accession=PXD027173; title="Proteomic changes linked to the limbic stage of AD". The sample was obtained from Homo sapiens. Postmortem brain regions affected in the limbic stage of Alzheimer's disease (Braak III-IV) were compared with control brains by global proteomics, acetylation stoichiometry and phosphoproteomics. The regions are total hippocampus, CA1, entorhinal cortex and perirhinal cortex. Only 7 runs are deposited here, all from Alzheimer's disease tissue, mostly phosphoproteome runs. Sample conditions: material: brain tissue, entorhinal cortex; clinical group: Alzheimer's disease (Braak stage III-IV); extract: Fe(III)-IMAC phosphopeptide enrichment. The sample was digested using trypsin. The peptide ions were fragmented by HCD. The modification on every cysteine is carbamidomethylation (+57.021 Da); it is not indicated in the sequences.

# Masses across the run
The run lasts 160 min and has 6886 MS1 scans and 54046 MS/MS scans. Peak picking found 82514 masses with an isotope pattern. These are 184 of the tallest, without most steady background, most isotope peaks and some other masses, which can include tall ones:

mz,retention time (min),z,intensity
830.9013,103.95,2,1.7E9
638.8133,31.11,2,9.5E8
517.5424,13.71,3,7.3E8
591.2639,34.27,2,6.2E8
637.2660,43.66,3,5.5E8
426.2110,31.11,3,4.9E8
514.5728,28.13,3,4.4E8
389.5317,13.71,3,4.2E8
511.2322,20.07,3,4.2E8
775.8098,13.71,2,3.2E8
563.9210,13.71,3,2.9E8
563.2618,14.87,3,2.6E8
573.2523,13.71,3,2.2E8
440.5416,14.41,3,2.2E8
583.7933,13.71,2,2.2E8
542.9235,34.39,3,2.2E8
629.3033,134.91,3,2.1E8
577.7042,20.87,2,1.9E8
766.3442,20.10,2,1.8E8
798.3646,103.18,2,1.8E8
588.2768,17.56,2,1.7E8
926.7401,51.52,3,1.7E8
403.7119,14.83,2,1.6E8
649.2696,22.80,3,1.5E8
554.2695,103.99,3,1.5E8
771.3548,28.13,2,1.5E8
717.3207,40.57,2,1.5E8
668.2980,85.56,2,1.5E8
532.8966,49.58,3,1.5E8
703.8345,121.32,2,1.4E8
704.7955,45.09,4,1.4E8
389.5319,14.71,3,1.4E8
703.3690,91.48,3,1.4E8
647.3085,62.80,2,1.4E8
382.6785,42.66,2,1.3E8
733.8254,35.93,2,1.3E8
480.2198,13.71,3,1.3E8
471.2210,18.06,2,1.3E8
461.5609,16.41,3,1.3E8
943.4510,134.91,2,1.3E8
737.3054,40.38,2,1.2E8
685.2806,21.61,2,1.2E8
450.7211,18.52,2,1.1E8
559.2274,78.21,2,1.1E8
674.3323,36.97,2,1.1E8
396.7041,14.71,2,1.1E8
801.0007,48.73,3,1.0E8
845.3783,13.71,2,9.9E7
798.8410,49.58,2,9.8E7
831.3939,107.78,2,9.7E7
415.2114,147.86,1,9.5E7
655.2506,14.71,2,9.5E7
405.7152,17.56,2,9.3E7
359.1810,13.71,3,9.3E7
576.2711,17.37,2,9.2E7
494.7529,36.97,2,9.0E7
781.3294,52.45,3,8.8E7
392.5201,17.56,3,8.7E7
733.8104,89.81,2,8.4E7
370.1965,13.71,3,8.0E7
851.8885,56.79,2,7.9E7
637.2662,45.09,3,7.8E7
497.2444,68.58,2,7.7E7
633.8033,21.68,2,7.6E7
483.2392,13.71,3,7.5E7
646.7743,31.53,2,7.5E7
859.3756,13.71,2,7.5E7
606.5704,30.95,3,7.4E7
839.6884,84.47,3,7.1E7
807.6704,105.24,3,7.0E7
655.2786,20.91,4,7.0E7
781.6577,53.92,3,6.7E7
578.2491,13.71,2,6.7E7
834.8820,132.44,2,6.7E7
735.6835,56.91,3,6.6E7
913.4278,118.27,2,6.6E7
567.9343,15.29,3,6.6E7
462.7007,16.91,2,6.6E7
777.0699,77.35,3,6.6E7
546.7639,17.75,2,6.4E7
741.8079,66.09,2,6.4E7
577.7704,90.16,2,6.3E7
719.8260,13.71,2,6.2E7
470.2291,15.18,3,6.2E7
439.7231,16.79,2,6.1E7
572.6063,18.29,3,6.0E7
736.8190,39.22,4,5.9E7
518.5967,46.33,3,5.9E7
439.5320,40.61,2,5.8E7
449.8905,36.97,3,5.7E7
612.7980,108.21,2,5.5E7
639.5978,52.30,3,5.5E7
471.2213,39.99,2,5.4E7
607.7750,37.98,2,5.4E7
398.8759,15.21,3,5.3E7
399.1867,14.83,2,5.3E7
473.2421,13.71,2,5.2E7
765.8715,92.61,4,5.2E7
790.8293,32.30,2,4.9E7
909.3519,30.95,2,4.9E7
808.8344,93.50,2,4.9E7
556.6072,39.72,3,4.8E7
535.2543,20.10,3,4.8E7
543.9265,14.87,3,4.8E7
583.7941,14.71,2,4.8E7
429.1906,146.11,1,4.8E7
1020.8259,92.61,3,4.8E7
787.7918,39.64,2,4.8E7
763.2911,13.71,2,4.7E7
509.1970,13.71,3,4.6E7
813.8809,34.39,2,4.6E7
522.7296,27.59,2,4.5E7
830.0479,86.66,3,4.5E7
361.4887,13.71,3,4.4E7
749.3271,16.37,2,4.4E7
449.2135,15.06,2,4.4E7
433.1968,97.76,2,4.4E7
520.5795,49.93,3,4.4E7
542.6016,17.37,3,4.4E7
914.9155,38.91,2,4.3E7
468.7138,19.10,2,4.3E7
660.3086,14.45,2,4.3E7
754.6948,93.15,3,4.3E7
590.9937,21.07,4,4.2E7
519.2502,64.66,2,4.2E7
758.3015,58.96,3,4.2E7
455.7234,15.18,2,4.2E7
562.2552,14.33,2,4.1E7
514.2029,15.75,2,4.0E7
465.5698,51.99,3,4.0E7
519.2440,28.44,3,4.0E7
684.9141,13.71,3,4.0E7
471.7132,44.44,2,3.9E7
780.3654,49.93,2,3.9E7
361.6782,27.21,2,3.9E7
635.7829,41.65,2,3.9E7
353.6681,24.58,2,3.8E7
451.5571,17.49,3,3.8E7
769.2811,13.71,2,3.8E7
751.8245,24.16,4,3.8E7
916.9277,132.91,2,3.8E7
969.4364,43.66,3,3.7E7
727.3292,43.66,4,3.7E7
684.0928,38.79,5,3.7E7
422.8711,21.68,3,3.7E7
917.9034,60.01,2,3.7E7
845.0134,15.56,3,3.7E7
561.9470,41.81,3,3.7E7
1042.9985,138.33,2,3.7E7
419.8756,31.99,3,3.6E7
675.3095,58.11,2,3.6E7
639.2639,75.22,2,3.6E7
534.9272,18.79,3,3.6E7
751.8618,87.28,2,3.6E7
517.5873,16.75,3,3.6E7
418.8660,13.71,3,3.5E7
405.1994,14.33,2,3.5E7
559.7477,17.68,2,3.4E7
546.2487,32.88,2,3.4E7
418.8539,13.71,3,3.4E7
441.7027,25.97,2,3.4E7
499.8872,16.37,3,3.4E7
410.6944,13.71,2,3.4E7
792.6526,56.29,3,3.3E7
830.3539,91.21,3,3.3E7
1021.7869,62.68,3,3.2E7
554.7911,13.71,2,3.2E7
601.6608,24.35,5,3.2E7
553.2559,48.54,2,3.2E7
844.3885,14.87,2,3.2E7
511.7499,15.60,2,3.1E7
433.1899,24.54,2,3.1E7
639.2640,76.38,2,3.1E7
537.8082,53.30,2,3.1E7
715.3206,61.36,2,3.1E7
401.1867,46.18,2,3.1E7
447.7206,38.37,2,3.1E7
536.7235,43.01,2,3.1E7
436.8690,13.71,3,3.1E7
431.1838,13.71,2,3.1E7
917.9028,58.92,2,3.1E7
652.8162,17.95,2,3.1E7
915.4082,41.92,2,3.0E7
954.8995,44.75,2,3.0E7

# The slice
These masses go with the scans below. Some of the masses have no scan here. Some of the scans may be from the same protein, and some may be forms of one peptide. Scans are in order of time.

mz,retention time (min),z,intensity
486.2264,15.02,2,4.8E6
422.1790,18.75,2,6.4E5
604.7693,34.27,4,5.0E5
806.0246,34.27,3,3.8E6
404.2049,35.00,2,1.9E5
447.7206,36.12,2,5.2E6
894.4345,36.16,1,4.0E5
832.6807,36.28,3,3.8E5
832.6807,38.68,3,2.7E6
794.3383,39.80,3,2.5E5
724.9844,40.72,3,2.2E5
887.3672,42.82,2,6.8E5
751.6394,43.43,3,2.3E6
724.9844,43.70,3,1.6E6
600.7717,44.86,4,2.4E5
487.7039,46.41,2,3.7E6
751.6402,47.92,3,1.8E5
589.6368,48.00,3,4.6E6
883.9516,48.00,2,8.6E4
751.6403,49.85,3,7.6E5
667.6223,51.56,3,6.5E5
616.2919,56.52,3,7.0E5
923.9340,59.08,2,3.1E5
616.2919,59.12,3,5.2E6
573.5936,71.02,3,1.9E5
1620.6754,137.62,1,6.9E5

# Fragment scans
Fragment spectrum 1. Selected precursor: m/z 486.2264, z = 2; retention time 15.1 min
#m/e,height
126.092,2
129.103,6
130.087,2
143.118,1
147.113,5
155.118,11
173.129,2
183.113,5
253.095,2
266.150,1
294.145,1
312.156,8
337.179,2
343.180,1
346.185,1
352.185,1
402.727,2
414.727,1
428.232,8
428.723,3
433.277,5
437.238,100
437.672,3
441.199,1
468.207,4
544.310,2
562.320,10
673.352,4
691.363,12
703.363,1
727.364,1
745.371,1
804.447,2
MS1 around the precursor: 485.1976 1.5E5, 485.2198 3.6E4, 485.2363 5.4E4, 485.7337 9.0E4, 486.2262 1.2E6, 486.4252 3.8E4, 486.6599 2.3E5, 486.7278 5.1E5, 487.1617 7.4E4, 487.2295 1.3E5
Annotation: p-H3PO4++ = 437.238, y6 = 691.363, y5 = 562.320, b3-H3PO4 = 312.156, y1-H2O = 129.103, b2-H3PO4 = 183.113, y1 = 147.113, y4 = 433.277, y6-H2O = 673.352, y5-H2O = 544.310, y6-H2O++ = 337.179, y1-NH3 = 130.087, a2 = 253.095, y7 = 804.447, y7++ = 402.727, y6++ = 346.185, b4-H3PO4 = 441.199, b7-H3PO4 = 727.364
Match: S[Phospho]LEEGTKK - very high

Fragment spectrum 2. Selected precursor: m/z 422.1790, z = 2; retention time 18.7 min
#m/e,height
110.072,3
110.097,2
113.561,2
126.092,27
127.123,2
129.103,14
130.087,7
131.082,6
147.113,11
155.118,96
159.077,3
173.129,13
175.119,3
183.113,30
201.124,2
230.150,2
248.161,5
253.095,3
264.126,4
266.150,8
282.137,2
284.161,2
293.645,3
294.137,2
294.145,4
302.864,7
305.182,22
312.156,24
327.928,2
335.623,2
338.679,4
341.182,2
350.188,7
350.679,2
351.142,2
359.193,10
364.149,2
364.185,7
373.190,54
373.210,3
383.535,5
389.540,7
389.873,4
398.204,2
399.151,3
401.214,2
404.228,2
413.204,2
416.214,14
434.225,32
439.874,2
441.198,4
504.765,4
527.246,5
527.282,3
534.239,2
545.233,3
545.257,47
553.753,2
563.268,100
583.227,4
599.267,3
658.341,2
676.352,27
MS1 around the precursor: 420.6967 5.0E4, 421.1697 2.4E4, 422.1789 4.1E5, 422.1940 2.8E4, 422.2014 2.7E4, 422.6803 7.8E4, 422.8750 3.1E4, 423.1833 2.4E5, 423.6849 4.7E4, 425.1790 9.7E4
Against scan 1, this peptide measures about 128.09 Da lighter. The peaks in common include scan 1's y1. Moved by the same mass, divided by the ion's charge: that scan's y4 to 305.182 (y3 here), y5 to 434.225 (y4 here), y6 to 563.268 (y5 here), y6++ to 282.137 (y5++ here), y7 to 676.352 (y6 here).
Annotation: y5 = 563.268, p-H3PO4++ = 373.190, y5-H2O = 545.257, y4 = 434.225, b2-H3PO4 = 183.113, y6 = 676.352, b3-H3PO4 = 312.156, y3 = 305.182, y4-H2O = 416.214, y1-H2O = 129.103, y1 = 147.113, y1-NH3 = 130.087, internal GT-CO = 131.082, y2 = 248.161, y6++ = 338.679, b4-H3PO4 = 441.198, a2 = 253.095, b6-H3PO4 = 599.267, internal GT = 159.077, y5++ = 282.137, y6-H2O = 658.341, y2-H2O = 230.150
Match: S[Phospho]LEEGTK - very high

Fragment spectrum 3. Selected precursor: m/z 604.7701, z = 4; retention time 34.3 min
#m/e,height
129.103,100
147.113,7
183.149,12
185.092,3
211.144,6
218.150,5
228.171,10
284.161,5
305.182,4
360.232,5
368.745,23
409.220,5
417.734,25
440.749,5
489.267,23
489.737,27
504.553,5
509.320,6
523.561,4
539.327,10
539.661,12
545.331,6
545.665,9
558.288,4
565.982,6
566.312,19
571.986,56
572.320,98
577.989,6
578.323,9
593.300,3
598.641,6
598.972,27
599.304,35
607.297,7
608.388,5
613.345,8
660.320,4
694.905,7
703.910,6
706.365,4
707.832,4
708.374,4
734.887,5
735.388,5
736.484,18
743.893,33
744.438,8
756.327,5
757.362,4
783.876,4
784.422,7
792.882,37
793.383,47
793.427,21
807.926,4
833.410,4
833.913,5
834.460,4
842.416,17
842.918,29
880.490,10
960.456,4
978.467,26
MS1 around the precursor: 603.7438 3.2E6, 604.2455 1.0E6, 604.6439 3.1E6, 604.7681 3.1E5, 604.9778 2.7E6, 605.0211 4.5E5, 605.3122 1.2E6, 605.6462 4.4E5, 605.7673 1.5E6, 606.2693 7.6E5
Annotation: y1-H2O = 129.103, y1 = 147.113, y14+++ = 504.553, y8++ = 409.220, y14++ = 756.327, y15+++ = 523.561, b6 = 660.320
Match: DKTESVTSGPM[Oxidation]S[Phospho]PEGSPSKSPSK - very low / DKTESVTSGPM[Oxidation]SPEGS[Phospho]PSKSPSK - very low / DKTESVTSGPM[Oxidation]SPEGSPSKS[Phospho]PSK - very low
These differ only in where the modification sits.

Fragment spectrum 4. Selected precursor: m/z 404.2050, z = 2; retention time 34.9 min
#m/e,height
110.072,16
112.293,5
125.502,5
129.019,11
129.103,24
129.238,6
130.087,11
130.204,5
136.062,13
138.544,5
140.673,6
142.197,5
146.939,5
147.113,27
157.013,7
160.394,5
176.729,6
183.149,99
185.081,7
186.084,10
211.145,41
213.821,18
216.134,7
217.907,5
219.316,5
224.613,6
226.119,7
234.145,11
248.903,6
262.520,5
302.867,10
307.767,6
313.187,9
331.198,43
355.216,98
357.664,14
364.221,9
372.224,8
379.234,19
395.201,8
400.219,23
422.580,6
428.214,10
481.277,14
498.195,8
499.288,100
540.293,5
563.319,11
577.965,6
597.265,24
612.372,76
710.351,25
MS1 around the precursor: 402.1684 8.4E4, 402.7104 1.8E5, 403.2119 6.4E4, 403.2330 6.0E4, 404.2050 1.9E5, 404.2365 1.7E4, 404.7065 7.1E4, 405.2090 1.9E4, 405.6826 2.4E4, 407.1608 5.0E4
Annotation: y5-H3PO4 = 499.288, a2 = 183.149, p-H3PO4++ = 355.216, y6-H3PO4 = 612.372, y3 = 331.198, b2 = 211.145, y1 = 147.113, y6 = 710.351, y1-H2O = 129.103, y5 = 597.265, y4-H3PO4 = 400.219, b4-H3PO4 = 379.234, y1-NH3 = 130.087, y2 = 234.145, b6-H3PO4 = 563.319, y3-H2O = 313.187, y4 = 498.195, p-H2O++ = 395.201, y2-H2O = 216.134
Match: PLVS[Phospho]PSK - very high

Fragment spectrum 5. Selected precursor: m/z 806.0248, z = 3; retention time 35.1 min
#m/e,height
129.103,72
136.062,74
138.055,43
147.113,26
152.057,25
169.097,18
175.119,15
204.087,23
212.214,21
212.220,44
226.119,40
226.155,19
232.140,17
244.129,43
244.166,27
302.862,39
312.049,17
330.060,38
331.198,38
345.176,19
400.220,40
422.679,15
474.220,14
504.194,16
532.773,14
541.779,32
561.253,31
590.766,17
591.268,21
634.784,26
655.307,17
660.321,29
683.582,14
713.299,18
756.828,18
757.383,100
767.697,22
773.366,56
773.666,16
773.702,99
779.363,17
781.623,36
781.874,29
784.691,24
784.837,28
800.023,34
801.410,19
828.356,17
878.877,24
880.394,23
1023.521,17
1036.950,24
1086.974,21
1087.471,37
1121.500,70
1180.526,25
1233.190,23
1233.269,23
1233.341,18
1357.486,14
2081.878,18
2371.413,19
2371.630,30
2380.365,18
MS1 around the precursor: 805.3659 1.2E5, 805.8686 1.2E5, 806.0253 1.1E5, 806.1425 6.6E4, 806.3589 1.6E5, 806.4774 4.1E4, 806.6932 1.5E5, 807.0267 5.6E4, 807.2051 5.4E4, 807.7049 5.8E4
Annotation: p-H3PO4+++ M+1 = 773.702, y1-H2O = 129.103, p-H3PO4+++ = 773.366, b2 = 244.129, b2-H2O = 226.119, y4-H3PO4 = 400.220, y3 = 331.198, y21++ M+1 = 1087.471, p-H2O+++ = 800.023, y11-H3PO4++ = 541.779, b5 = 561.253, b6 = 660.321, y15++ = 784.837, y1 = 147.113, y11 = 1180.526, p-CH4SO+++ = 784.691, y17++ = 878.877, y11++ M+1 = 591.268, y21++ = 1086.974, b3 = 345.176, y16-H3PO4++ = 779.363, y11++ = 590.766, y16++ = 828.356, b4 = 474.220
Match: DKTESVTSGPM[Oxidation]SPEGSPSKS[Phospho]PSK - high

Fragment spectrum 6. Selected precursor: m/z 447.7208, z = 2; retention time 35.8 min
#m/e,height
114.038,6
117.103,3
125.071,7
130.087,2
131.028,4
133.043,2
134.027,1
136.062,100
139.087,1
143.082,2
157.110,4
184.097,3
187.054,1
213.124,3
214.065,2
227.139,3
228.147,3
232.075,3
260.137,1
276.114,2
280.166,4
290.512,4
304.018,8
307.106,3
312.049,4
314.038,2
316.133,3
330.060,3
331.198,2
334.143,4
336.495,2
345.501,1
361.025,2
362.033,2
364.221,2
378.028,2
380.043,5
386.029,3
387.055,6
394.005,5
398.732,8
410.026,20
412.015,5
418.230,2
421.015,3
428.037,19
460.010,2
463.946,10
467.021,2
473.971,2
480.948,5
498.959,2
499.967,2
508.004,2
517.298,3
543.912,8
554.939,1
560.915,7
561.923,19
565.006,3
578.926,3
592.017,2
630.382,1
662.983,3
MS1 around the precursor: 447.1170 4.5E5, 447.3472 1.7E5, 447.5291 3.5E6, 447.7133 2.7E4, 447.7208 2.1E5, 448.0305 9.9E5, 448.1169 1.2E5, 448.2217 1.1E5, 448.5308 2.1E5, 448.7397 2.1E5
Annotation: p-H3PO4++ = 398.732, b3-H3PO4 = 280.166, y5 = 517.298, y1-NH3 = 130.087, y7++ = 364.221, y4 = 418.230, y3 = 331.198, y6 = 630.382
Match: S[Phospho]PLVSPSK - high

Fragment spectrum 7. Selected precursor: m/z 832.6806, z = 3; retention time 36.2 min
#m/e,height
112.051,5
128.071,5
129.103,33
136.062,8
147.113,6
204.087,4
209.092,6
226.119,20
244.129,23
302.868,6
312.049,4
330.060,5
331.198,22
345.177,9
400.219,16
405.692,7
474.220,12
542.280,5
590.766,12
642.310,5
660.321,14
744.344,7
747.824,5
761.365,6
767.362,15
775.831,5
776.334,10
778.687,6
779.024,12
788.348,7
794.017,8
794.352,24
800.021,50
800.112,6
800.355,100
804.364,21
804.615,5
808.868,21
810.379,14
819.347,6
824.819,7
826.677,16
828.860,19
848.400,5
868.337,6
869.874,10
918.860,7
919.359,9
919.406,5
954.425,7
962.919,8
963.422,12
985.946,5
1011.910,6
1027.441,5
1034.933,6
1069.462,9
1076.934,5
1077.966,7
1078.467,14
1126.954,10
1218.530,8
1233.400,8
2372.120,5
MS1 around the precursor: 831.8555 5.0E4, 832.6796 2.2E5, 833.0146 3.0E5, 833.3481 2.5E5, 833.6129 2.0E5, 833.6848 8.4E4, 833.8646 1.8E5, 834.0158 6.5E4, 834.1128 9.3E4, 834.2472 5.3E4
Compared with scan 5, this peptide measures about 79.97 Da heavier. Recurring here: scan 5's b2, b3, b4, b6, y1, y3 and y11++. Shifted by that mass, divided by the ion's charge: scan 5's y15++ to 824.819, y16++ to 868.337, y17++ to 918.860, y21++ to 1126.954.
Annotation: p-H3PO4+++ M+1 = 800.355, p-H3PO4+++ = 800.021, y1-H2O = 129.103, b2 = 244.129, y3 = 331.198, b2-H2O = 226.119, y4-H3PO4 = 400.219, p-H2O+++ = 826.677, y21-H3PO4++ M+1 = 1078.467, y7 = 810.379, b6 = 660.321, y11++ = 590.766, y19-H3PO4++ M+1 = 963.422, b4 = 474.220, y17-H3PO4++ = 869.874, y21++ = 1126.954, b3 = 345.177, y17++ M+1 = 919.359, b12-H3PO4 = 1218.530, y19-H3PO4++ = 962.919, y9 = 954.425, y7++ = 405.692, y21-H3PO4++ = 1077.966, b7-NH3 = 744.344, y17++ = 918.860, y15++ = 824.819, y16-H3PO4++ = 819.347, y1 = 147.113, y16++ = 868.337, y19++ = 1011.910, b7 = 761.365, b6-H2O = 642.310, y15-H3PO4++ = 775.831, y18-H3PO4++ = 919.406, y20-H3PO4++ = 1027.441, b8 = 848.400
Match: DKTESVTSGPM[Oxidation]S[Phospho]PEGSPSKS[Phospho]PSK - high

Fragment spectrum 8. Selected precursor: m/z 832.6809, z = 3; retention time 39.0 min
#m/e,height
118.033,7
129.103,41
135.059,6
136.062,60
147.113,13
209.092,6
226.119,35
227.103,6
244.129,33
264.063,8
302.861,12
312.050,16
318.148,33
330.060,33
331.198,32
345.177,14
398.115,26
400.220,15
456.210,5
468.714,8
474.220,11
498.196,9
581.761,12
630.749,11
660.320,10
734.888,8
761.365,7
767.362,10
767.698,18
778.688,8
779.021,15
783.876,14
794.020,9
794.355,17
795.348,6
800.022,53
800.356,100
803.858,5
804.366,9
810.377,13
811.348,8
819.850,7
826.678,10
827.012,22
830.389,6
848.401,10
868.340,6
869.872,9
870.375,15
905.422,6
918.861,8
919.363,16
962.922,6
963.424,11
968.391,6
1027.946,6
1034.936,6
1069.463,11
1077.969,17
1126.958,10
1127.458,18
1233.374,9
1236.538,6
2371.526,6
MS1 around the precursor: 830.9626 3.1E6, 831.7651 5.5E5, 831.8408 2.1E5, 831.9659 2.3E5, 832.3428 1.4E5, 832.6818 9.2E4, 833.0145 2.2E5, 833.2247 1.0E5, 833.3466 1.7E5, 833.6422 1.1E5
Same precursor as scan 7, but 3 min later. A modification may sit on another residue here, which would move the fragments between the two sites. The peaks in common include scan 7's b7, b8, y1, y3, y7, y16++, y17++ and y21++.
Annotation: p-H3PO4+++ M+1 = 800.356, p-H3PO4+++ = 800.022, y1-H2O = 129.103, b2-H2O = 226.119, b2 = 244.129, y3 = 331.198, p-NH3+++ = 827.012, y21++ M+1 = 1127.458, y21-H3PO4++ = 1077.969, y17++ M+1 = 919.363, y4-H3PO4 = 400.220, y17-H3PO4++ M+1 = 870.375, b3 = 345.177, y7 = 810.377, y1 = 147.113, y11-H3PO4++ = 581.761, y11++ = 630.749, b4 = 474.220, y19-H3PO4++ M+1 = 963.424, y21++ = 1126.958, b8 = 848.401, p-H2O+++ = 826.678, b6 = 660.320, y17-H3PO4++ = 869.872, y4 = 498.196, y9-H3PO4++ = 468.714, y17++ = 918.861, p-CH4SO+++ = 811.348, b7 = 761.365, b12 = 1236.538, b9 = 905.422, y16++ = 868.340, y18++ = 968.391, y19-H3PO4++ = 962.922, b2-NH3 = 227.103, b8-H2O = 830.389, b4-H2O = 456.210
Match: DKTESVTSGPM[Oxidation]SPEGS[Phospho]PSKS[Phospho]PSK - very high

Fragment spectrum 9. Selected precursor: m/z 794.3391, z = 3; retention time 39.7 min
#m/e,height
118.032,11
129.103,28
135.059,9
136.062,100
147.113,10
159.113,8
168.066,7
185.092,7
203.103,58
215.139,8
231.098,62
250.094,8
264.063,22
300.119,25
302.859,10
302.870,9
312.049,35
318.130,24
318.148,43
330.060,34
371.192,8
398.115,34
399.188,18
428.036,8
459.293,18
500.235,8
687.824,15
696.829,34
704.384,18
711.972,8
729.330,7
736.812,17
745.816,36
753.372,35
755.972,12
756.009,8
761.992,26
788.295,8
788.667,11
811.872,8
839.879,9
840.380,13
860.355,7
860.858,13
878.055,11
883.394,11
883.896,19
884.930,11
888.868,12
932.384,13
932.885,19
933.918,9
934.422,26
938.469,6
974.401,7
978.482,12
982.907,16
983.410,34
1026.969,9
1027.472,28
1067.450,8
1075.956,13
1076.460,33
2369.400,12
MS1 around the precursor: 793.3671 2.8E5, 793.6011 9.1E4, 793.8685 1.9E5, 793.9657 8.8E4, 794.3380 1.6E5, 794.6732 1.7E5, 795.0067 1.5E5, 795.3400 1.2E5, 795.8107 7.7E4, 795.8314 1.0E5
Annotation: b2 = 231.098, a2 = 203.103, y18++ M+1 = 983.410, y1-H2O = 129.103, b3-H2O = 300.119, b3 = 318.130, y17-H3PO4++ M+1 = 883.896, y17++ M+1 = 932.885, b4-H2O = 399.188, y4 = 459.293, y18++ = 982.907, y16-H3PO4++ M+1 = 840.380, y17++ = 932.384, y20++ = 1075.956, y15++ M+1 = 860.858, y16++ = 888.868, p-NH3+++ = 788.667, y17-H3PO4++ = 883.394, y1 = 147.113, y20-H3PO4++ = 1026.969, y18-H3PO4++ = 933.918, y16-H3PO4++ = 839.879, b5-H2O = 500.235, y20-NH3++ = 1067.450, y15++ = 860.355, y18-NH3++ = 974.401, y8 = 938.469
Match: TESVTSGPM[Oxidation]SPEGS[Phospho]PSKS[Phospho]PSKK - low / TESVTSGPM[Oxidation]SPEGS[Phospho]PS[Phospho]KSPSKK - very low / TESVTSGPM[Oxidation]S[Phospho]PEGSPSKS[Phospho]PSKK - very low
These differ only in where the modification sits.

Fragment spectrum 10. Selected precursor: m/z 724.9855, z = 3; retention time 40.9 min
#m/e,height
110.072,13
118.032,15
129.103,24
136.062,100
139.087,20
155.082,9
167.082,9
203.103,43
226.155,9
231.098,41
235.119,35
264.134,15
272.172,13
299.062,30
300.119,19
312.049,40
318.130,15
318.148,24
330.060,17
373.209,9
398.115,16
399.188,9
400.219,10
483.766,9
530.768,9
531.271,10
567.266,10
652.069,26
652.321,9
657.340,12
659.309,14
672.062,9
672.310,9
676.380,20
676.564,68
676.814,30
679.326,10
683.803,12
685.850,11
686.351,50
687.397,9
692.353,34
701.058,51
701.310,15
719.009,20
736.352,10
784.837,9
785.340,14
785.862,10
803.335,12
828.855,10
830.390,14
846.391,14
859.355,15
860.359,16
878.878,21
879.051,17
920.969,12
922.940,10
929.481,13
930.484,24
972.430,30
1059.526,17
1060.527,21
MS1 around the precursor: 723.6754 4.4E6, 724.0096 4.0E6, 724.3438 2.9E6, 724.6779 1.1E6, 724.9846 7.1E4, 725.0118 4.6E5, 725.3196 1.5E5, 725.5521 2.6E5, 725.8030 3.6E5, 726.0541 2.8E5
Against scan 5, the neutral mass is about 243.12 Da lighter. Recurring here: scan 5's y15++ and y17++. Shifted by that mass: scan 5's b4 to 231.098 (b2 here), b5 to 318.130 (b3 here).
Annotation: a2 = 203.103, b2 = 231.098, y1-H2O = 129.103, y17++ = 878.878, b3-H2O = 300.119, b3 = 318.130, y15++ M+1 = 785.340, y4-H3PO4 = 400.219, y19-H3PO4++ = 922.940, b4-H2O = 399.188, y15++ = 784.837
Match: TESVTSGPM[Oxidation]SPEGSPSKS[Phospho]PSK - low / TESVTSGPM[Oxidation]SPEGSPSKSPS[Phospho]K - very low / TESVTSGPM[Oxidation]SPEGS[Phospho]PSKSPSK - very low / TESVTSGPM[Oxidation]S[Phospho]PEGSPSKSPSK - very low
These differ only in where the modification sits.

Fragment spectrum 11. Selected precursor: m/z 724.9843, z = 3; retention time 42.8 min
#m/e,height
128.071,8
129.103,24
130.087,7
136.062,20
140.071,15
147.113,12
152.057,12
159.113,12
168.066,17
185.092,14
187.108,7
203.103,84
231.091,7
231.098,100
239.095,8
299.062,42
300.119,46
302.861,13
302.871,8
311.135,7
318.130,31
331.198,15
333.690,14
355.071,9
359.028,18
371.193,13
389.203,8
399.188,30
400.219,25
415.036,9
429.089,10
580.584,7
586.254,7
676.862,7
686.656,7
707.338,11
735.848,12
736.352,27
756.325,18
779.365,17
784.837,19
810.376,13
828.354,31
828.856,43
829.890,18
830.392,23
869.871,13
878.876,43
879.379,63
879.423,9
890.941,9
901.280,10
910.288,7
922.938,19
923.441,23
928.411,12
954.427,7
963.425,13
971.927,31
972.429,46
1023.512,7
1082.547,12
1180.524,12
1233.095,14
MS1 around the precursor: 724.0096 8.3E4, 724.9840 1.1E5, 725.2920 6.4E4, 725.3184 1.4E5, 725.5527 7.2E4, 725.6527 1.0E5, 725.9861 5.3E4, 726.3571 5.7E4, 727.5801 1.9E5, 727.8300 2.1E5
Relative to scan 5, this peptide measures about 243.12 Da lighter. The peaks in common include scan 5's y1, y3, y11, y15++, y16++ and y17++. Shifted by that mass: scan 5's b4 to 231.098 (b2 here), b5 to 318.130 (b3 here).
Annotation: b2 = 231.098, a2 = 203.103, y17++ M+1 = 879.379, b3-H2O = 300.119, y19++ M+1 = 972.429, y16++ M+1 = 828.856, y17++ = 878.876, y19++ = 971.927, y16++ = 828.354, b3 = 318.130, b4-H2O = 399.188, y4-H3PO4 = 400.219, y1-H2O = 129.103, y19-H3PO4++ M+1 = 923.441, y17-H3PO4++ M+1 = 830.392, y15++ = 784.837, y19-H3PO4++ = 922.938, y17-H3PO4++ = 829.890, y14++ = 756.325, y16-H3PO4++ = 779.365, y3 = 331.198, internal SP = 185.092, y17-H2O++ = 869.871, y7 = 810.376, y15-H3PO4++ = 735.848, y1 = 147.113, y18++ = 928.411, y11 = 1180.524, internal SV-CO = 159.113, y11-H3PO4 = 1082.547, y14-H3PO4++ = 707.338, y18-H3PO4++ = 879.423, y1-NH3 = 130.087, y9 = 954.427, internal SV = 187.108
Match: TESVTSGPM[Oxidation]SPEGSPSKS[Phospho]PSK - high

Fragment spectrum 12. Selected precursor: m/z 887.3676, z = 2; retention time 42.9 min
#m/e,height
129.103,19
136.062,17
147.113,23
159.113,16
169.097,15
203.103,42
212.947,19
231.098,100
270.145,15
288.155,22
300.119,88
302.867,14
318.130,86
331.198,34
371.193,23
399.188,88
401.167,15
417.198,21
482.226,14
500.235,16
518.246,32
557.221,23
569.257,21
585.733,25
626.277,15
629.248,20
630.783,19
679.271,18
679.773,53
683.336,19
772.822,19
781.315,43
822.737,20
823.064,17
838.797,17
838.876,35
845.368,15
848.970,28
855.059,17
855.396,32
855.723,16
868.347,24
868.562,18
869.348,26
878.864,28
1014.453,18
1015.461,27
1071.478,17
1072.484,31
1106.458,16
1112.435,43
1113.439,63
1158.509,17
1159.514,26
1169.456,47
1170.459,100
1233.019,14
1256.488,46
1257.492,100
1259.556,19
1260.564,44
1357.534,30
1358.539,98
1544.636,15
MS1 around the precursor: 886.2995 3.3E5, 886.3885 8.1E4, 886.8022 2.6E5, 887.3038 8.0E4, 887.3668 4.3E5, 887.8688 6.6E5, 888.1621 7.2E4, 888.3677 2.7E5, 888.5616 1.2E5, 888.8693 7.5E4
Against scan 11, the neutral mass is about 399.21 Da lighter. Shared peaks include scan 11's b2, b3, y1 and y3. Shifted by that mass, divided by the ion's charge: scan 11's y11 to 781.315 (y7 here), y17++ to 679.271 (y13++ here).
Annotation: b2 = 231.098, b3-H2O = 300.119, b4-H2O = 399.188, b3 = 318.130, y11 = 1169.456, y12 = 1256.488, y7 = 781.315, y10 = 1112.435, a2 = 203.103, y3 = 331.198, b5 = 518.246, y13 = 1357.534, y8 M+1 = 869.348, y8 = 868.347, y1 = 147.113, internal SVT = 288.155, b4 = 417.198, y1-H2O = 129.103, y7-H3PO4 = 683.336, y13-H3PO4 = 1259.556, y13++ = 679.271, y10-H3PO4 = 1014.453, y11-H3PO4 = 1071.478, y12-H3PO4 = 1158.509, b5-H2O = 500.235, internal SVT-H2O = 270.145
Match: TESVTSGPM[Oxidation]SPEGS[Phospho]PSK - very high

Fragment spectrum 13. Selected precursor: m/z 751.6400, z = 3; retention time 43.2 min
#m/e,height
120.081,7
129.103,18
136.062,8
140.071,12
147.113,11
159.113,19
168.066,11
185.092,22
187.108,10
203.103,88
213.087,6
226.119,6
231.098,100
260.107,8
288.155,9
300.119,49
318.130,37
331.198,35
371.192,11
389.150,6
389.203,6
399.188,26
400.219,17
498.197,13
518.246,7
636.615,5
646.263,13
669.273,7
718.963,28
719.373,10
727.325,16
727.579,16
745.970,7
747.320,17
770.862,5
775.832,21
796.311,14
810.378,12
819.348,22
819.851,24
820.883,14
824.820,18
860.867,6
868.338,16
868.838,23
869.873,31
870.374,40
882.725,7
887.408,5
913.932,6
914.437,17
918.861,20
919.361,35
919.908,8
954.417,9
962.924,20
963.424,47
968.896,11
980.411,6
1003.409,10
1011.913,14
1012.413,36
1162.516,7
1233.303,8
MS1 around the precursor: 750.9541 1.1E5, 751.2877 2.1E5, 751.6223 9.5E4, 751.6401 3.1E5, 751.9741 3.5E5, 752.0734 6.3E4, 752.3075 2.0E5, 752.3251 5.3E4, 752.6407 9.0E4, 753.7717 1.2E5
Against scan 11, this peptide measures about 79.97 Da heavier. Recurring here: scan 11's b2, b3, y1, y3 and y7. Moved by the same mass, divided by the ion's charge: scan 11's y14++ to 796.311, y15++ to 824.820, y16++ to 868.338, y17++ to 918.861, y19++ to 1011.913.
Annotation: b2 = 231.098, a2 = 203.103, b3-H2O = 300.119, y17-H3PO4++ M+1 = 870.374, b3 = 318.130, y3 = 331.198, y17++ M+1 = 919.361, y17-H3PO4++ = 869.873, b4-H2O = 399.188, y16-H3PO4++ M+1 = 819.851, y16++ M+1 = 868.838, y16-H3PO4++ = 819.348, internal SP = 185.092, y15-H3PO4++ = 775.832, y17++ = 918.861, y19-H3PO4++ = 962.924, internal SV-CO = 159.113, y15++ = 824.820, y1-H2O = 129.103, y4-H3PO4 = 400.219, y14-H3PO4++ = 747.320, y16++ = 868.338, y14++ = 796.311, y19++ = 1011.913, y4 = 498.197, y7 = 810.378, y1 = 147.113, internal SV = 187.108, internal SVT = 288.155, y11-H3PO4 = 1162.516, p-NH3+++ = 745.970, b5 = 518.246, internal SGPM[Oxidation] = 389.150, b2-H2O = 213.087
Match: TESVTSGPM[Oxidation]SPEGS[Phospho]PSKS[Phospho]PSK - low / TESVTSGPM[Oxidation]S[Phospho]PEGSPSKS[Phospho]PSK - low
These differ only in where the modification sits.

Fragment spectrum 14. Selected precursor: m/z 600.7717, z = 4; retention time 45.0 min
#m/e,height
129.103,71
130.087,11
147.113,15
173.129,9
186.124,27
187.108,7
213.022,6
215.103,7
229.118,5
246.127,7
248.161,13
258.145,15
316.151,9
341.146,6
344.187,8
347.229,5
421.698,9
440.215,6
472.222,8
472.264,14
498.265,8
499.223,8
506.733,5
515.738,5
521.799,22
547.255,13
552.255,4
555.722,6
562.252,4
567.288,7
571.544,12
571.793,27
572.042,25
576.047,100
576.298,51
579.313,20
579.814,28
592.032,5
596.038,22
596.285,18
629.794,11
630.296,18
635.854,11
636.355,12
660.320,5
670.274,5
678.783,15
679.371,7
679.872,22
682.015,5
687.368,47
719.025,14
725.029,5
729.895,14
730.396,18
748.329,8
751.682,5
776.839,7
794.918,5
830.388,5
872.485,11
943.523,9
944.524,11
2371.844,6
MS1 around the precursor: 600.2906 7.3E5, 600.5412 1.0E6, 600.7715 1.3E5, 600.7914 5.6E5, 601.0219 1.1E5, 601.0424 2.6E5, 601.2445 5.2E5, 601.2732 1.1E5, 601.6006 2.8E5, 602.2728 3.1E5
Annotation: y1-H2O = 129.103, y1 = 147.113, y1-NH3 = 130.087, y14++ = 748.329, y14+++ = 499.223, y15++ = 776.839, b6 = 660.320, b8-H2O = 830.388
Match: DKTESVTSGPMS[Phospho]PEGSPSKSPSK - very low / DKTESVTSGPMSPEGS[Phospho]PSKSPSK - very low / DKTESVTSGPMSPEGSPSKS[Phospho]PSK - very low
These differ only in where the modification sits.

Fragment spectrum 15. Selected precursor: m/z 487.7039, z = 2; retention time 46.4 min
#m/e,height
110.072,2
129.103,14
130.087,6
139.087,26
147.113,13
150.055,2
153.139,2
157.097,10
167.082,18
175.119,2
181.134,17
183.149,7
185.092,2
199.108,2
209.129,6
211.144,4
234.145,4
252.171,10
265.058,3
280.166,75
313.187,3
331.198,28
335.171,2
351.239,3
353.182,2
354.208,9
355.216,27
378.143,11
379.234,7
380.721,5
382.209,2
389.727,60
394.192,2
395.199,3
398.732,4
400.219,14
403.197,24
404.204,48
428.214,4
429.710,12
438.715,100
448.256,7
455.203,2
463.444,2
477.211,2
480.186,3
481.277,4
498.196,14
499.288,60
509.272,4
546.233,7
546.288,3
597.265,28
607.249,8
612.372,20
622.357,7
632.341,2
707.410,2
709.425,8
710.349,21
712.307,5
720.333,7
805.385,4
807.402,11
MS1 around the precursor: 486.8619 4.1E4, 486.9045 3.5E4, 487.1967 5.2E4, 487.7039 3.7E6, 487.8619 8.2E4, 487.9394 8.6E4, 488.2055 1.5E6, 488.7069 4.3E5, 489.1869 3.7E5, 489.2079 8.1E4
Compared with scan 6, the neutral mass is about 79.97 Da heavier. The peaks in common include scan 6's y3. Moved by the same mass, divided by the ion's charge: that scan's y4 to 498.196, y5 to 597.265, y6 to 710.349, y7++ to 404.204.
Annotation: p-H3PO4++ = 438.715, b3-H3PO4 = 280.166, y5-H3PO4 = 499.288, y7++ = 404.204, y3 = 331.198, y5 = 597.265, y7-H3PO4++ = 355.216, y6 = 710.349, y6-H3PO4 = 612.372, b2-H3PO4 = 167.082, y1-H2O = 129.103, y4-H3PO4 = 400.219, y4 = 498.196, y1 = 147.113, b3 = 378.143, y7 = 807.402, internal PS-CO = 157.097, y7-H3PO4 = 709.425, b4-H3PO4 = 379.234, b5-H3PO4 = 546.233, internal PL-CO = 183.149, y1-NH3 = 130.087, internal PL = 211.144, y2 = 234.145, y3-H2O = 313.187, y4-H2O = 480.186, b2 = 265.058, y7-H2O++ = 395.199, internal PS = 185.092, b4 = 477.211
Match: S[Phospho]PLVS[Phospho]PSK - very high

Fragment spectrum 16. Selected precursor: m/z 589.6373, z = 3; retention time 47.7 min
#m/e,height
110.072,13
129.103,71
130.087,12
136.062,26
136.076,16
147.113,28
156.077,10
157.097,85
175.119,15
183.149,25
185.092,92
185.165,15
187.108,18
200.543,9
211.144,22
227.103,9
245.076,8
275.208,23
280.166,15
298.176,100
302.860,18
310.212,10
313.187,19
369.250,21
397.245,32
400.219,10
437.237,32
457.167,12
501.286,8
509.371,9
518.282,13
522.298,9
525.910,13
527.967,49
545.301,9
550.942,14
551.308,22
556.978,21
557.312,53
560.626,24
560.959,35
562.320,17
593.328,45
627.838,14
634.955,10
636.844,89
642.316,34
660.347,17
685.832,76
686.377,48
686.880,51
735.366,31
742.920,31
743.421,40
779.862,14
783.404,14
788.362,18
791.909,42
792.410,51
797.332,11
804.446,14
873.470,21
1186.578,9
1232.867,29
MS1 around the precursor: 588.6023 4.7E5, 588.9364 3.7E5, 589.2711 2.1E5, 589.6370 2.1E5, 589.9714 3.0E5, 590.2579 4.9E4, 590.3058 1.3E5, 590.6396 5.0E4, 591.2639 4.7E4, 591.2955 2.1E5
Compared with scan 1, this peptide measures about 795.45 Da heavier. Shared peaks include scan 1's y1, y5 and y7.
Annotation: b3 = 298.176, b2 = 185.092, y12-H3PO4++ = 636.844, a2 = 157.097, y12++ = 685.832, y1-H2O = 129.103, y14++ M+1 = 792.410, y13-H3PO4++ M+1 = 686.880, y13-H3PO4++ = 686.377, y11-H3PO4++ = 593.328, y14++ = 791.909, y14-H3PO4++ M+1 = 743.421, y15+++ M+1 = 560.959, y11++ = 642.316, y8-H3PO4++ = 437.237, b4 = 397.245, y14-H3PO4++ = 742.920, y13++ = 735.366, y1 = 147.113, internal PL-CO = 183.149, y15+++ = 560.626, y2 = 275.208, internal PL = 211.144, a4 = 369.250, p-H3PO4+++ = 556.978, y8-H3PO4 = 873.470, internal PSK = 313.187, internal VS = 187.108, y5 = 562.320, b3-H2O = 280.166, y7 = 804.446, y1-NH3 = 130.087, internal PLV = 310.212, internal SPSK = 400.219, y10 = 1186.578, y9-H3PO4++ = 501.286
Match: SPLVSPSKS[Phospho]LEEGTKK - very high

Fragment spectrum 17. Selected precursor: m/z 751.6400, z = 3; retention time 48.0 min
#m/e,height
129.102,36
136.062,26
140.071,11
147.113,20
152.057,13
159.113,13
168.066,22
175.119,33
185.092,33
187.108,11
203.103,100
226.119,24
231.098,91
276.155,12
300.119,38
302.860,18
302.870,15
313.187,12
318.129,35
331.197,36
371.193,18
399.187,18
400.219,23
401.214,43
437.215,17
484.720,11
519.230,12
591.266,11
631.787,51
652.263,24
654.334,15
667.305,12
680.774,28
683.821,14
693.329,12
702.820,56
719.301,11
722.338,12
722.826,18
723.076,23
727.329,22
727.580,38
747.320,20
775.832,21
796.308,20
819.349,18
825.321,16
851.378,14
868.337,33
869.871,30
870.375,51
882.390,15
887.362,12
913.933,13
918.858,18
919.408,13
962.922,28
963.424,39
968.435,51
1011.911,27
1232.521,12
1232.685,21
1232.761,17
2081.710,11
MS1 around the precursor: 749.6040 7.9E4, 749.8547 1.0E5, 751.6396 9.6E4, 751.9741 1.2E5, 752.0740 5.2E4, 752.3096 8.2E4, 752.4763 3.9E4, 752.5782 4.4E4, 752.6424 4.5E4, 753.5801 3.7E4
Annotation: a2 = 203.103, b2 = 231.098, y17-H3PO4++ M+1 = 870.375, y19-H3PO4++ M+1 = 963.424, b3-H2O = 300.119, y1-H2O = 129.102, y3 = 331.197, b3 = 318.129, y16++ = 868.337, y17-H3PO4++ = 869.871, y19-H3PO4++ = 962.922, y19++ = 1011.911, y4-H3PO4 = 400.219, y15-H3PO4++ = 775.832, y1 = 147.113, y14++ = 796.308, y14-H3PO4++ = 747.320, y17++ = 918.858, b4-H2O = 399.187, y16-H3PO4++ = 819.349, y18-H3PO4++ = 919.408, y3-H2O = 313.187
Match: TESVTSGPM[Oxidation]SPEGS[Phospho]PSKS[Phospho]PSK - low / TESVTSGPM[Oxidation]S[Phospho]PEGSPSKS[Phospho]PSK - very low / TESVTSGPM[Oxidation]SPEGSPS[Phospho]KS[Phospho]PSK - very low / TESVTSGPM[Oxidation]S[Phospho]PEGS[Phospho]PSKSPSK - very low
These differ only in where the modification sits.

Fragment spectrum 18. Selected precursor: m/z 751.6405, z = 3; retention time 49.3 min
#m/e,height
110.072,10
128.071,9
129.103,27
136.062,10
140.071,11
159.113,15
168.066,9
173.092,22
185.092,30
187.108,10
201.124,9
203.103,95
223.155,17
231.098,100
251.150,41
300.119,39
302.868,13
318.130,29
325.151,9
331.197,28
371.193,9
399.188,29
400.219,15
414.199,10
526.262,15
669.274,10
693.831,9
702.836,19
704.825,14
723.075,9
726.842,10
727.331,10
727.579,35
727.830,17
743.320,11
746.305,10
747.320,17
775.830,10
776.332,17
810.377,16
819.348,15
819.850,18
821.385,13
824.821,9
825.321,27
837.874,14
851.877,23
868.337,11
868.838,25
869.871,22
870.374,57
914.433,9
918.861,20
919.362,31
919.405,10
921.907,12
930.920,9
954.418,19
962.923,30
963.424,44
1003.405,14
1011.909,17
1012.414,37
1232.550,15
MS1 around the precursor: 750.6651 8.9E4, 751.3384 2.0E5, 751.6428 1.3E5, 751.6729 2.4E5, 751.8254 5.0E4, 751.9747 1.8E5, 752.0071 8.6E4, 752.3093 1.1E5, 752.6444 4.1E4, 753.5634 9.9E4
Against scan 11, this peptide measures about 79.97 Da heavier. Recurring here: scan 11's b2, b3, y3 and y7. Shifted by that mass, divided by the ion's charge: scan 11's y15++ to 824.821, y16++ to 868.337, y17++ to 918.861, y19++ to 1011.909.
Annotation: b2 = 231.098, a2 = 203.103, y19-H3PO4++ M+1 = 963.424, b3-H2O = 300.119, y19++ M+1 = 1012.414, y17++ M+1 = 919.362, y19-H3PO4++ = 962.923, internal SP = 185.092, b4-H2O = 399.188, b3 = 318.130, y3 = 331.197, y1-H2O = 129.103, y17-H3PO4++ = 869.871, y17++ = 918.861, y16-H3PO4++ M+1 = 819.850, y15-H3PO4++ M+1 = 776.332, y14-H3PO4++ = 747.320, y19++ = 1011.909, y7 = 810.377, internal SV-CO = 159.113, y16-H3PO4++ = 819.348, y4-H3PO4 = 400.219, y19-NH3++ = 1003.405, y16++ = 868.337, internal SV = 187.108, y18-H3PO4++ = 919.405, y15-H3PO4++ = 775.830, internal VT = 201.124, y15++ = 824.821
Match: TESVTSGPM[Oxidation]S[Phospho]PEGSPSKS[Phospho]PSK - moderate / TESVTSGPM[Oxidation]SPEGS[Phospho]PSKS[Phospho]PSK - very low
These differ only in where the modification sits.

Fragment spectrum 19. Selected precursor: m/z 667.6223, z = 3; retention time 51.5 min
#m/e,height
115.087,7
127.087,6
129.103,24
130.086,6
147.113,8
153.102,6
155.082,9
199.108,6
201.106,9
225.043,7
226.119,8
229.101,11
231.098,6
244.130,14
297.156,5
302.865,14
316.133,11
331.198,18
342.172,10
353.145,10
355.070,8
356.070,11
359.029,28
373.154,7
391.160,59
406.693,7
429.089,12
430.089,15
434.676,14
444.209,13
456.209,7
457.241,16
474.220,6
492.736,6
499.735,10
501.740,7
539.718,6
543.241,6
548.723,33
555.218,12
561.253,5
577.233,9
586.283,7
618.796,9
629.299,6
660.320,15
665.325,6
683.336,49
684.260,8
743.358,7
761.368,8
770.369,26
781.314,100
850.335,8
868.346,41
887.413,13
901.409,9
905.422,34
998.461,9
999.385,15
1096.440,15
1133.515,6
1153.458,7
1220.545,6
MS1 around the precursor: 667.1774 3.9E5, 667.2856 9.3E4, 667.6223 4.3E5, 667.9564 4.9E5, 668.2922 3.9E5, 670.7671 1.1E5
Relative to scan 12, the neutral mass is about 227.12 Da heavier. Recurring here: that scan's y1, y3, y7 and y8.
Annotation: y7 = 781.314, y7++ = 391.160, y7-H3PO4 = 683.336, y8 = 868.346, b9 = 905.422, y10++ = 548.723, y8-H3PO4 = 770.369, y1-H2O = 129.103, y3 = 331.198, y5-H3PO4 = 457.241, y9 = 999.385, b6 = 660.320, y10 = 1096.440, y8++ = 434.676, b2 = 244.130, b9-H2O++ = 444.209, b9-H2O = 887.413, y5 = 555.218, b4-NH3++ = 229.101, internal PMS = 316.133, y10-H3PO4++ = 499.735, y7-H3PO4++ = 342.172, y9-H3PO4 = 901.409, y10-H3PO4 = 998.461, y11++ = 577.233, internal GP = 155.082, y6 = 684.260, b2-H2O = 226.119, y8-H2O = 850.335, y1 = 147.113, b7 = 761.368, b10++ = 501.740, internal SGPM = 373.154, y11 = 1153.458, b4-H2O = 456.209, b7-H2O = 743.358, y6-H3PO4 = 586.283, internal TE = 231.098, b11 = 1133.515, y10-H2O++ = 539.718, b10-H2O++ = 492.736, b4 = 474.220, internal GP-CO = 127.087, b5-H2O = 543.241, y1-NH3 = 130.086, b12 = 1220.545, b5 = 561.253
Match: DKTESVTSGPMSPEGS[Phospho]PSK - very high

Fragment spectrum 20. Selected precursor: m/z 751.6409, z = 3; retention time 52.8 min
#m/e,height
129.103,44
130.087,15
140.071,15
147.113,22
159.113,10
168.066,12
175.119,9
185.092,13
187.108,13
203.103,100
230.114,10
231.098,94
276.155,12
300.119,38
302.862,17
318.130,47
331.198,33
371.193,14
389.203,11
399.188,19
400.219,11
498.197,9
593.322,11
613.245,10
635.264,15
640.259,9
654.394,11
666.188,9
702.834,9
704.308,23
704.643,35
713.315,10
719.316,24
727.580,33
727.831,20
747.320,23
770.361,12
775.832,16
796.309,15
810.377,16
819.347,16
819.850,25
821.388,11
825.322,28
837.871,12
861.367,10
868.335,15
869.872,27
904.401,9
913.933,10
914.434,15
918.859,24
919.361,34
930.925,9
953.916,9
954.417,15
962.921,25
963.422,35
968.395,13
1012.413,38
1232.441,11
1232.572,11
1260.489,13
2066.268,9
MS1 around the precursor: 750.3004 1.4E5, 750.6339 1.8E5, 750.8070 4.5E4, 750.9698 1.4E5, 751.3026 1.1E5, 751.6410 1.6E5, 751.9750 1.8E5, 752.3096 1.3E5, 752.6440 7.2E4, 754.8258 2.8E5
Relative to scan 11, this peptide measures about 79.97 Da heavier. Recurring here: that scan's b2, b3, y1, y3 and y7. Moved by the same mass, divided by the ion's charge: that scan's y11 to 1260.489, y14++ to 796.309, y16++ to 868.335, y17++ to 918.859, y18++ to 968.395.
Annotation: a2 = 203.103, b2 = 231.098, b3 = 318.130, y1-H2O = 129.103, b3-H2O = 300.119, y19-H3PO4++ M+1 = 963.422, y17++ M+1 = 919.361, y3 = 331.198, y17-H3PO4++ = 869.872, y16-H3PO4++ M+1 = 819.850, y19-H3PO4++ = 962.921, y17++ = 918.859, y14-H3PO4++ = 747.320, y1 = 147.113, b4-H2O = 399.188, y16-H3PO4++ = 819.347, y7 = 810.377, y15-H3PO4++ = 775.832, y16++ = 868.335, y14++ = 796.309, y1-NH3 = 130.087, internal SP = 185.092, y18++ = 968.395, internal SV = 187.108, y11 = 1260.489, y4-H3PO4 = 400.219, internal SV-CO = 159.113, y4 = 498.197
Match: TESVTSGPM[Oxidation]SPEGS[Phospho]PSKS[Phospho]PSK - moderate / TESVTSGPM[Oxidation]S[Phospho]PEGSPSKS[Phospho]PSK - very low
These differ only in where the modification sits.

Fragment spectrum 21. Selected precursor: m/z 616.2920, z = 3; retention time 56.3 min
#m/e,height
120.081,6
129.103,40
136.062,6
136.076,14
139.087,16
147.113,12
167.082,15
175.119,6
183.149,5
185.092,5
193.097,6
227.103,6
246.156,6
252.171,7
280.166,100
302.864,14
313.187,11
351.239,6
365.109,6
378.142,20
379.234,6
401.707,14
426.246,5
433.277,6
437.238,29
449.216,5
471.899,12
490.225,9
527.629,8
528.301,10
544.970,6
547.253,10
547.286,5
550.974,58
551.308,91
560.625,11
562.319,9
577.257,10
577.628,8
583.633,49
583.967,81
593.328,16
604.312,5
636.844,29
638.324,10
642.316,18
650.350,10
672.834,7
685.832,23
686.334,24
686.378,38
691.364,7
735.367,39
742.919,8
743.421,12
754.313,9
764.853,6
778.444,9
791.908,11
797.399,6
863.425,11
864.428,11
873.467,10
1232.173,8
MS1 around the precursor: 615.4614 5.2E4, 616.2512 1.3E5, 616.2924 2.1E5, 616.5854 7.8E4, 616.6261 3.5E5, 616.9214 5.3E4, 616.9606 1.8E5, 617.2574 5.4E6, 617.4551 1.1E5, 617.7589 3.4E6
Against scan 16, this peptide measures about 79.96 Da heavier. The peaks in common include that scan's y1, y5, y11++, y12++, y13++, y14++ and y15+++. Moved by the same mass: that scan's b3 to 378.142.
Annotation: b3-H3PO4 = 280.166, p-H3PO4+++ M+1 = 583.967, p-H3PO4+++ = 583.633, y1-H2O = 129.103, y13++ = 735.367, y13-H3PO4++ = 686.378, y12-H3PO4++ = 636.844, y8-H3PO4++ = 437.238, y12++ M+1 = 686.334, y12++ = 685.832, b3 = 378.142, y11++ = 642.316, y11-H3PO4++ = 593.328, b2-H3PO4 = 167.082, y1 = 147.113, y14-H3PO4++ M+1 = 743.421, y14++ = 791.908, y15+++ = 560.625, internal PSK = 313.187, y8-H3PO4 = 873.467, b7-H3PO4 = 650.350, b8-H3PO4 = 778.444, y5 = 562.319, y14-H3PO4++ = 742.919, y6 = 691.364, y4 = 433.277, b4-H3PO4 = 379.234, internal SP = 185.092
Match: S[Phospho]PLVSPSKS[Phospho]LEEGTKK - very high

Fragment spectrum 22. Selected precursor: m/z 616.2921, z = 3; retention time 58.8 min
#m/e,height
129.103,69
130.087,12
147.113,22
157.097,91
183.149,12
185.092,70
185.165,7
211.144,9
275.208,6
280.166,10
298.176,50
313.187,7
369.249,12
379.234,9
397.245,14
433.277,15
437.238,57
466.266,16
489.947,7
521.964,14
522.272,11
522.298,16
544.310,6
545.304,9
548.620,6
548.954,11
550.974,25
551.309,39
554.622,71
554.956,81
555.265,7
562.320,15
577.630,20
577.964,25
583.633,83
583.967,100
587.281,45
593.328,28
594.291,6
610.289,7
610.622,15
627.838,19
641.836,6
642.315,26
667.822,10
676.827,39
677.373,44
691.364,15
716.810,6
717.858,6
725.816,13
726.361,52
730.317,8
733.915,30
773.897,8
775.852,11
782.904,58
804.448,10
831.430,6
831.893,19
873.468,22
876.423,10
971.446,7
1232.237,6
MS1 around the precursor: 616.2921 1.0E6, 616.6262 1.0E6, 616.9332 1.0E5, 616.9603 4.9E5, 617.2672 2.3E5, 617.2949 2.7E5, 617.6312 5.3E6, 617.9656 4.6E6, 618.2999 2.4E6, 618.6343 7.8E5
Same precursor as scan 21, but 2 min later. A modification may sit on another residue here, which would move the fragments between the two sites. The peaks in common include that scan's y1, y4, y5, y6 and y11++.
Annotation: p-H3PO4+++ M+1 = 583.967, a2 = 157.097, p-H3PO4+++ = 583.633, b2 = 185.092, y1-H2O = 129.103, y14-H3PO4++ = 782.904, y8-H3PO4++ = 437.238, y13-H3PO4++ = 726.361, b3 = 298.176, y15+++ = 587.281, y12-H3PO4++ = 676.827, y11-H3PO4++ = 593.328, y11++ = 642.315, y1 = 147.113, y8-H3PO4 = 873.468, y14++ = 831.893, b5-H3PO4 = 466.266, y6 = 691.364, y5 = 562.320, y4 = 433.277, p-NH3+++ = 610.622, b4 = 397.245, y12++ = 725.816, y1-NH3 = 130.087, internal PL-CO = 183.149, a4 = 369.249, b3-H2O = 280.166, b8 = 876.423, y7 = 804.448, internal PL = 211.144, b4-H2O = 379.234, b7-H2O = 730.317, p-H2O+++ = 610.289, internal PSK = 313.187, y8 = 971.446, b11-H3PO4++ = 594.291, y5-H2O = 544.310, y2 = 275.208, y15-H3PO4++ = 831.430, y12-H2O++ = 716.810
Match: SPLVS[Phospho]PSKS[Phospho]LEEGTKK - very high

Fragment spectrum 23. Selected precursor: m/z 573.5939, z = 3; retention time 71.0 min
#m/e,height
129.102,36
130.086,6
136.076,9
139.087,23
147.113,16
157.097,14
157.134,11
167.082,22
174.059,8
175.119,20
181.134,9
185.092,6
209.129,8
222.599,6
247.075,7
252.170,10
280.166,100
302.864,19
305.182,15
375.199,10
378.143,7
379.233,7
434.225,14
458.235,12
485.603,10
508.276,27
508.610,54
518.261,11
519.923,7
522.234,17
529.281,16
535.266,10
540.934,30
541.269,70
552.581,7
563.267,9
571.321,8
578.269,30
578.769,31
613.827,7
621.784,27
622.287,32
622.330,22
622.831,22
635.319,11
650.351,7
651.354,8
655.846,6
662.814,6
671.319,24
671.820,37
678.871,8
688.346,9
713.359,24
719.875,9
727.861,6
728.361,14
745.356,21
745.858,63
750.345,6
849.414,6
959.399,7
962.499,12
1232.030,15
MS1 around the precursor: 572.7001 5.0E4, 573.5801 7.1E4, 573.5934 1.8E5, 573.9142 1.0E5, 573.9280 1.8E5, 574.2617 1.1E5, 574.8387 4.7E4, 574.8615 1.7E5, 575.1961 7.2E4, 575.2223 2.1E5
Against scan 21, the neutral mass is about 128.09 Da lighter. Shared peaks include scan 21's b3 and y1. Moved by the same mass, divided by the ion's charge: scan 21's y4 to 305.182 (y3 here), y5 to 434.225 (y4 here), y6 to 563.267 (y5 here), y11++ to 578.269 (y10++ here), y12++ to 621.784 (y11++ here).
Annotation: b3-H3PO4 = 280.166, y12++ M+1 = 671.820, y1-H2O = 129.102, y11++ M+1 = 622.287, y10++ M+1 = 578.769, p-H3PO4+++ = 540.934, y10++ = 578.269, y11++ = 621.784, y12++ = 671.319, y12-H3PO4++ M+1 = 622.831, b2-H3PO4 = 167.082, y12-H3PO4++ = 622.330, y10-H3PO4++ = 529.281, y1 = 147.113, y3 = 305.182, y4 = 434.225, y5 = 563.267, y13-H3PO4++ = 678.871, b7-H3PO4 = 650.351, b4-H3PO4 = 379.233, b3 = 378.143, y1-NH3 = 130.086, y13++ = 727.861
Match: S[Phospho]PLVSPSKS[Phospho]LEEGTK - high / S[Phospho]PLVSPS[Phospho]KSLEEGTK - very low
These differ only in where the modification sits.

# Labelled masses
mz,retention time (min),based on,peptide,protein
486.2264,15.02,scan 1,S[Phospho]LEEGTKK,ADD2
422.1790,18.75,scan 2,S[Phospho]LEEGTK,ADD2 (or a close relative)
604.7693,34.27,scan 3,DKTESVTSGPM[Oxidation]S[Phospho]PEGSPSKSPSK (only a guess),"ADD2, if the peptide is right"
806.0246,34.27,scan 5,DKTESVTSGPM[Oxidation]SPEGSPSKS[Phospho]PSK,ADD2
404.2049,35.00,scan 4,PLVS[Phospho]PSK,ADD2
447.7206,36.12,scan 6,S[Phospho]PLVSPSK,ADD2
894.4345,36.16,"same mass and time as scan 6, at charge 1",S[Phospho]PLVSPSK,ADD2
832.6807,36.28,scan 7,DKTESVTSGPM[Oxidation]S[Phospho]PEGSPSKS[Phospho]PSK,ADD2
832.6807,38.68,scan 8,DKTESVTSGPM[Oxidation]SPEGS[Phospho]PSKS[Phospho]PSK,ADD2
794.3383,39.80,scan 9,TESVTSGPM[Oxidation]SPEGS[Phospho]PSKS[Phospho]PSKK (only a guess),"ADD2, if the peptide is right"
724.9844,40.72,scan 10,TESVTSGPM[Oxidation]SPEGSPSKS[Phospho]PSK (site uncertain),ADD2
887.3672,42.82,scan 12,TESVTSGPM[Oxidation]SPEGS[Phospho]PSK,ADD2
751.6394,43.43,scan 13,TESVTSGPM[Oxidation]SPEGS[Phospho]PSKS[Phospho]PSK (site uncertain),ADD2
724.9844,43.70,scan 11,TESVTSGPM[Oxidation]SPEGSPSKS[Phospho]PSK,ADD2
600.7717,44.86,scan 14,DKTESVTSGPMS[Phospho]PEGSPSKSPSK (only a guess),"ADD2, if the peptide is right"
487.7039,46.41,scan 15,S[Phospho]PLVS[Phospho]PSK,ADD2
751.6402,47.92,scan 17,TESVTSGPM[Oxidation]SPEGS[Phospho]PSKS[Phospho]PSK (site uncertain),ADD2
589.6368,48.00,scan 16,SPLVSPSKS[Phospho]LEEGTKK,ADD2
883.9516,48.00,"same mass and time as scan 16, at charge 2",SPLVSPSKS[Phospho]LEEGTKK,ADD2
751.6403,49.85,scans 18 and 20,TESVTSGPM[Oxidation]SPEGS[Phospho]PSKS[Phospho]PSK (site uncertain),ADD2
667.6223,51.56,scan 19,DKTESVTSGPMSPEGS[Phospho]PSK,ADD2
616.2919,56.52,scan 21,S[Phospho]PLVSPSKS[Phospho]LEEGTKK,ADD2
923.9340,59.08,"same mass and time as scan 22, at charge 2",SPLVS[Phospho]PSKS[Phospho]LEEGTKK,ADD2
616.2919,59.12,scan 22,SPLVS[Phospho]PSKS[Phospho]LEEGTKK,ADD2
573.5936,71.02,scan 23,S[Phospho]PLVSPSKS[Phospho]LEEGTK (site uncertain),ADD2
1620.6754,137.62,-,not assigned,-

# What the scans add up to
- Scans 1, 2, 4, 5, 6, 7, 8, 10, 11, 12, 13, 15, 16, 17, 18, 19, 20, 21, 22 and 23: 10 peptides of Beta-adducin (ADD2, P35612). These scans cover residues 613-628 and 682-704 of its 726 residues. 1 of the peptides could also come from a close relative. Scans 3, 9 and 14 may belong here too.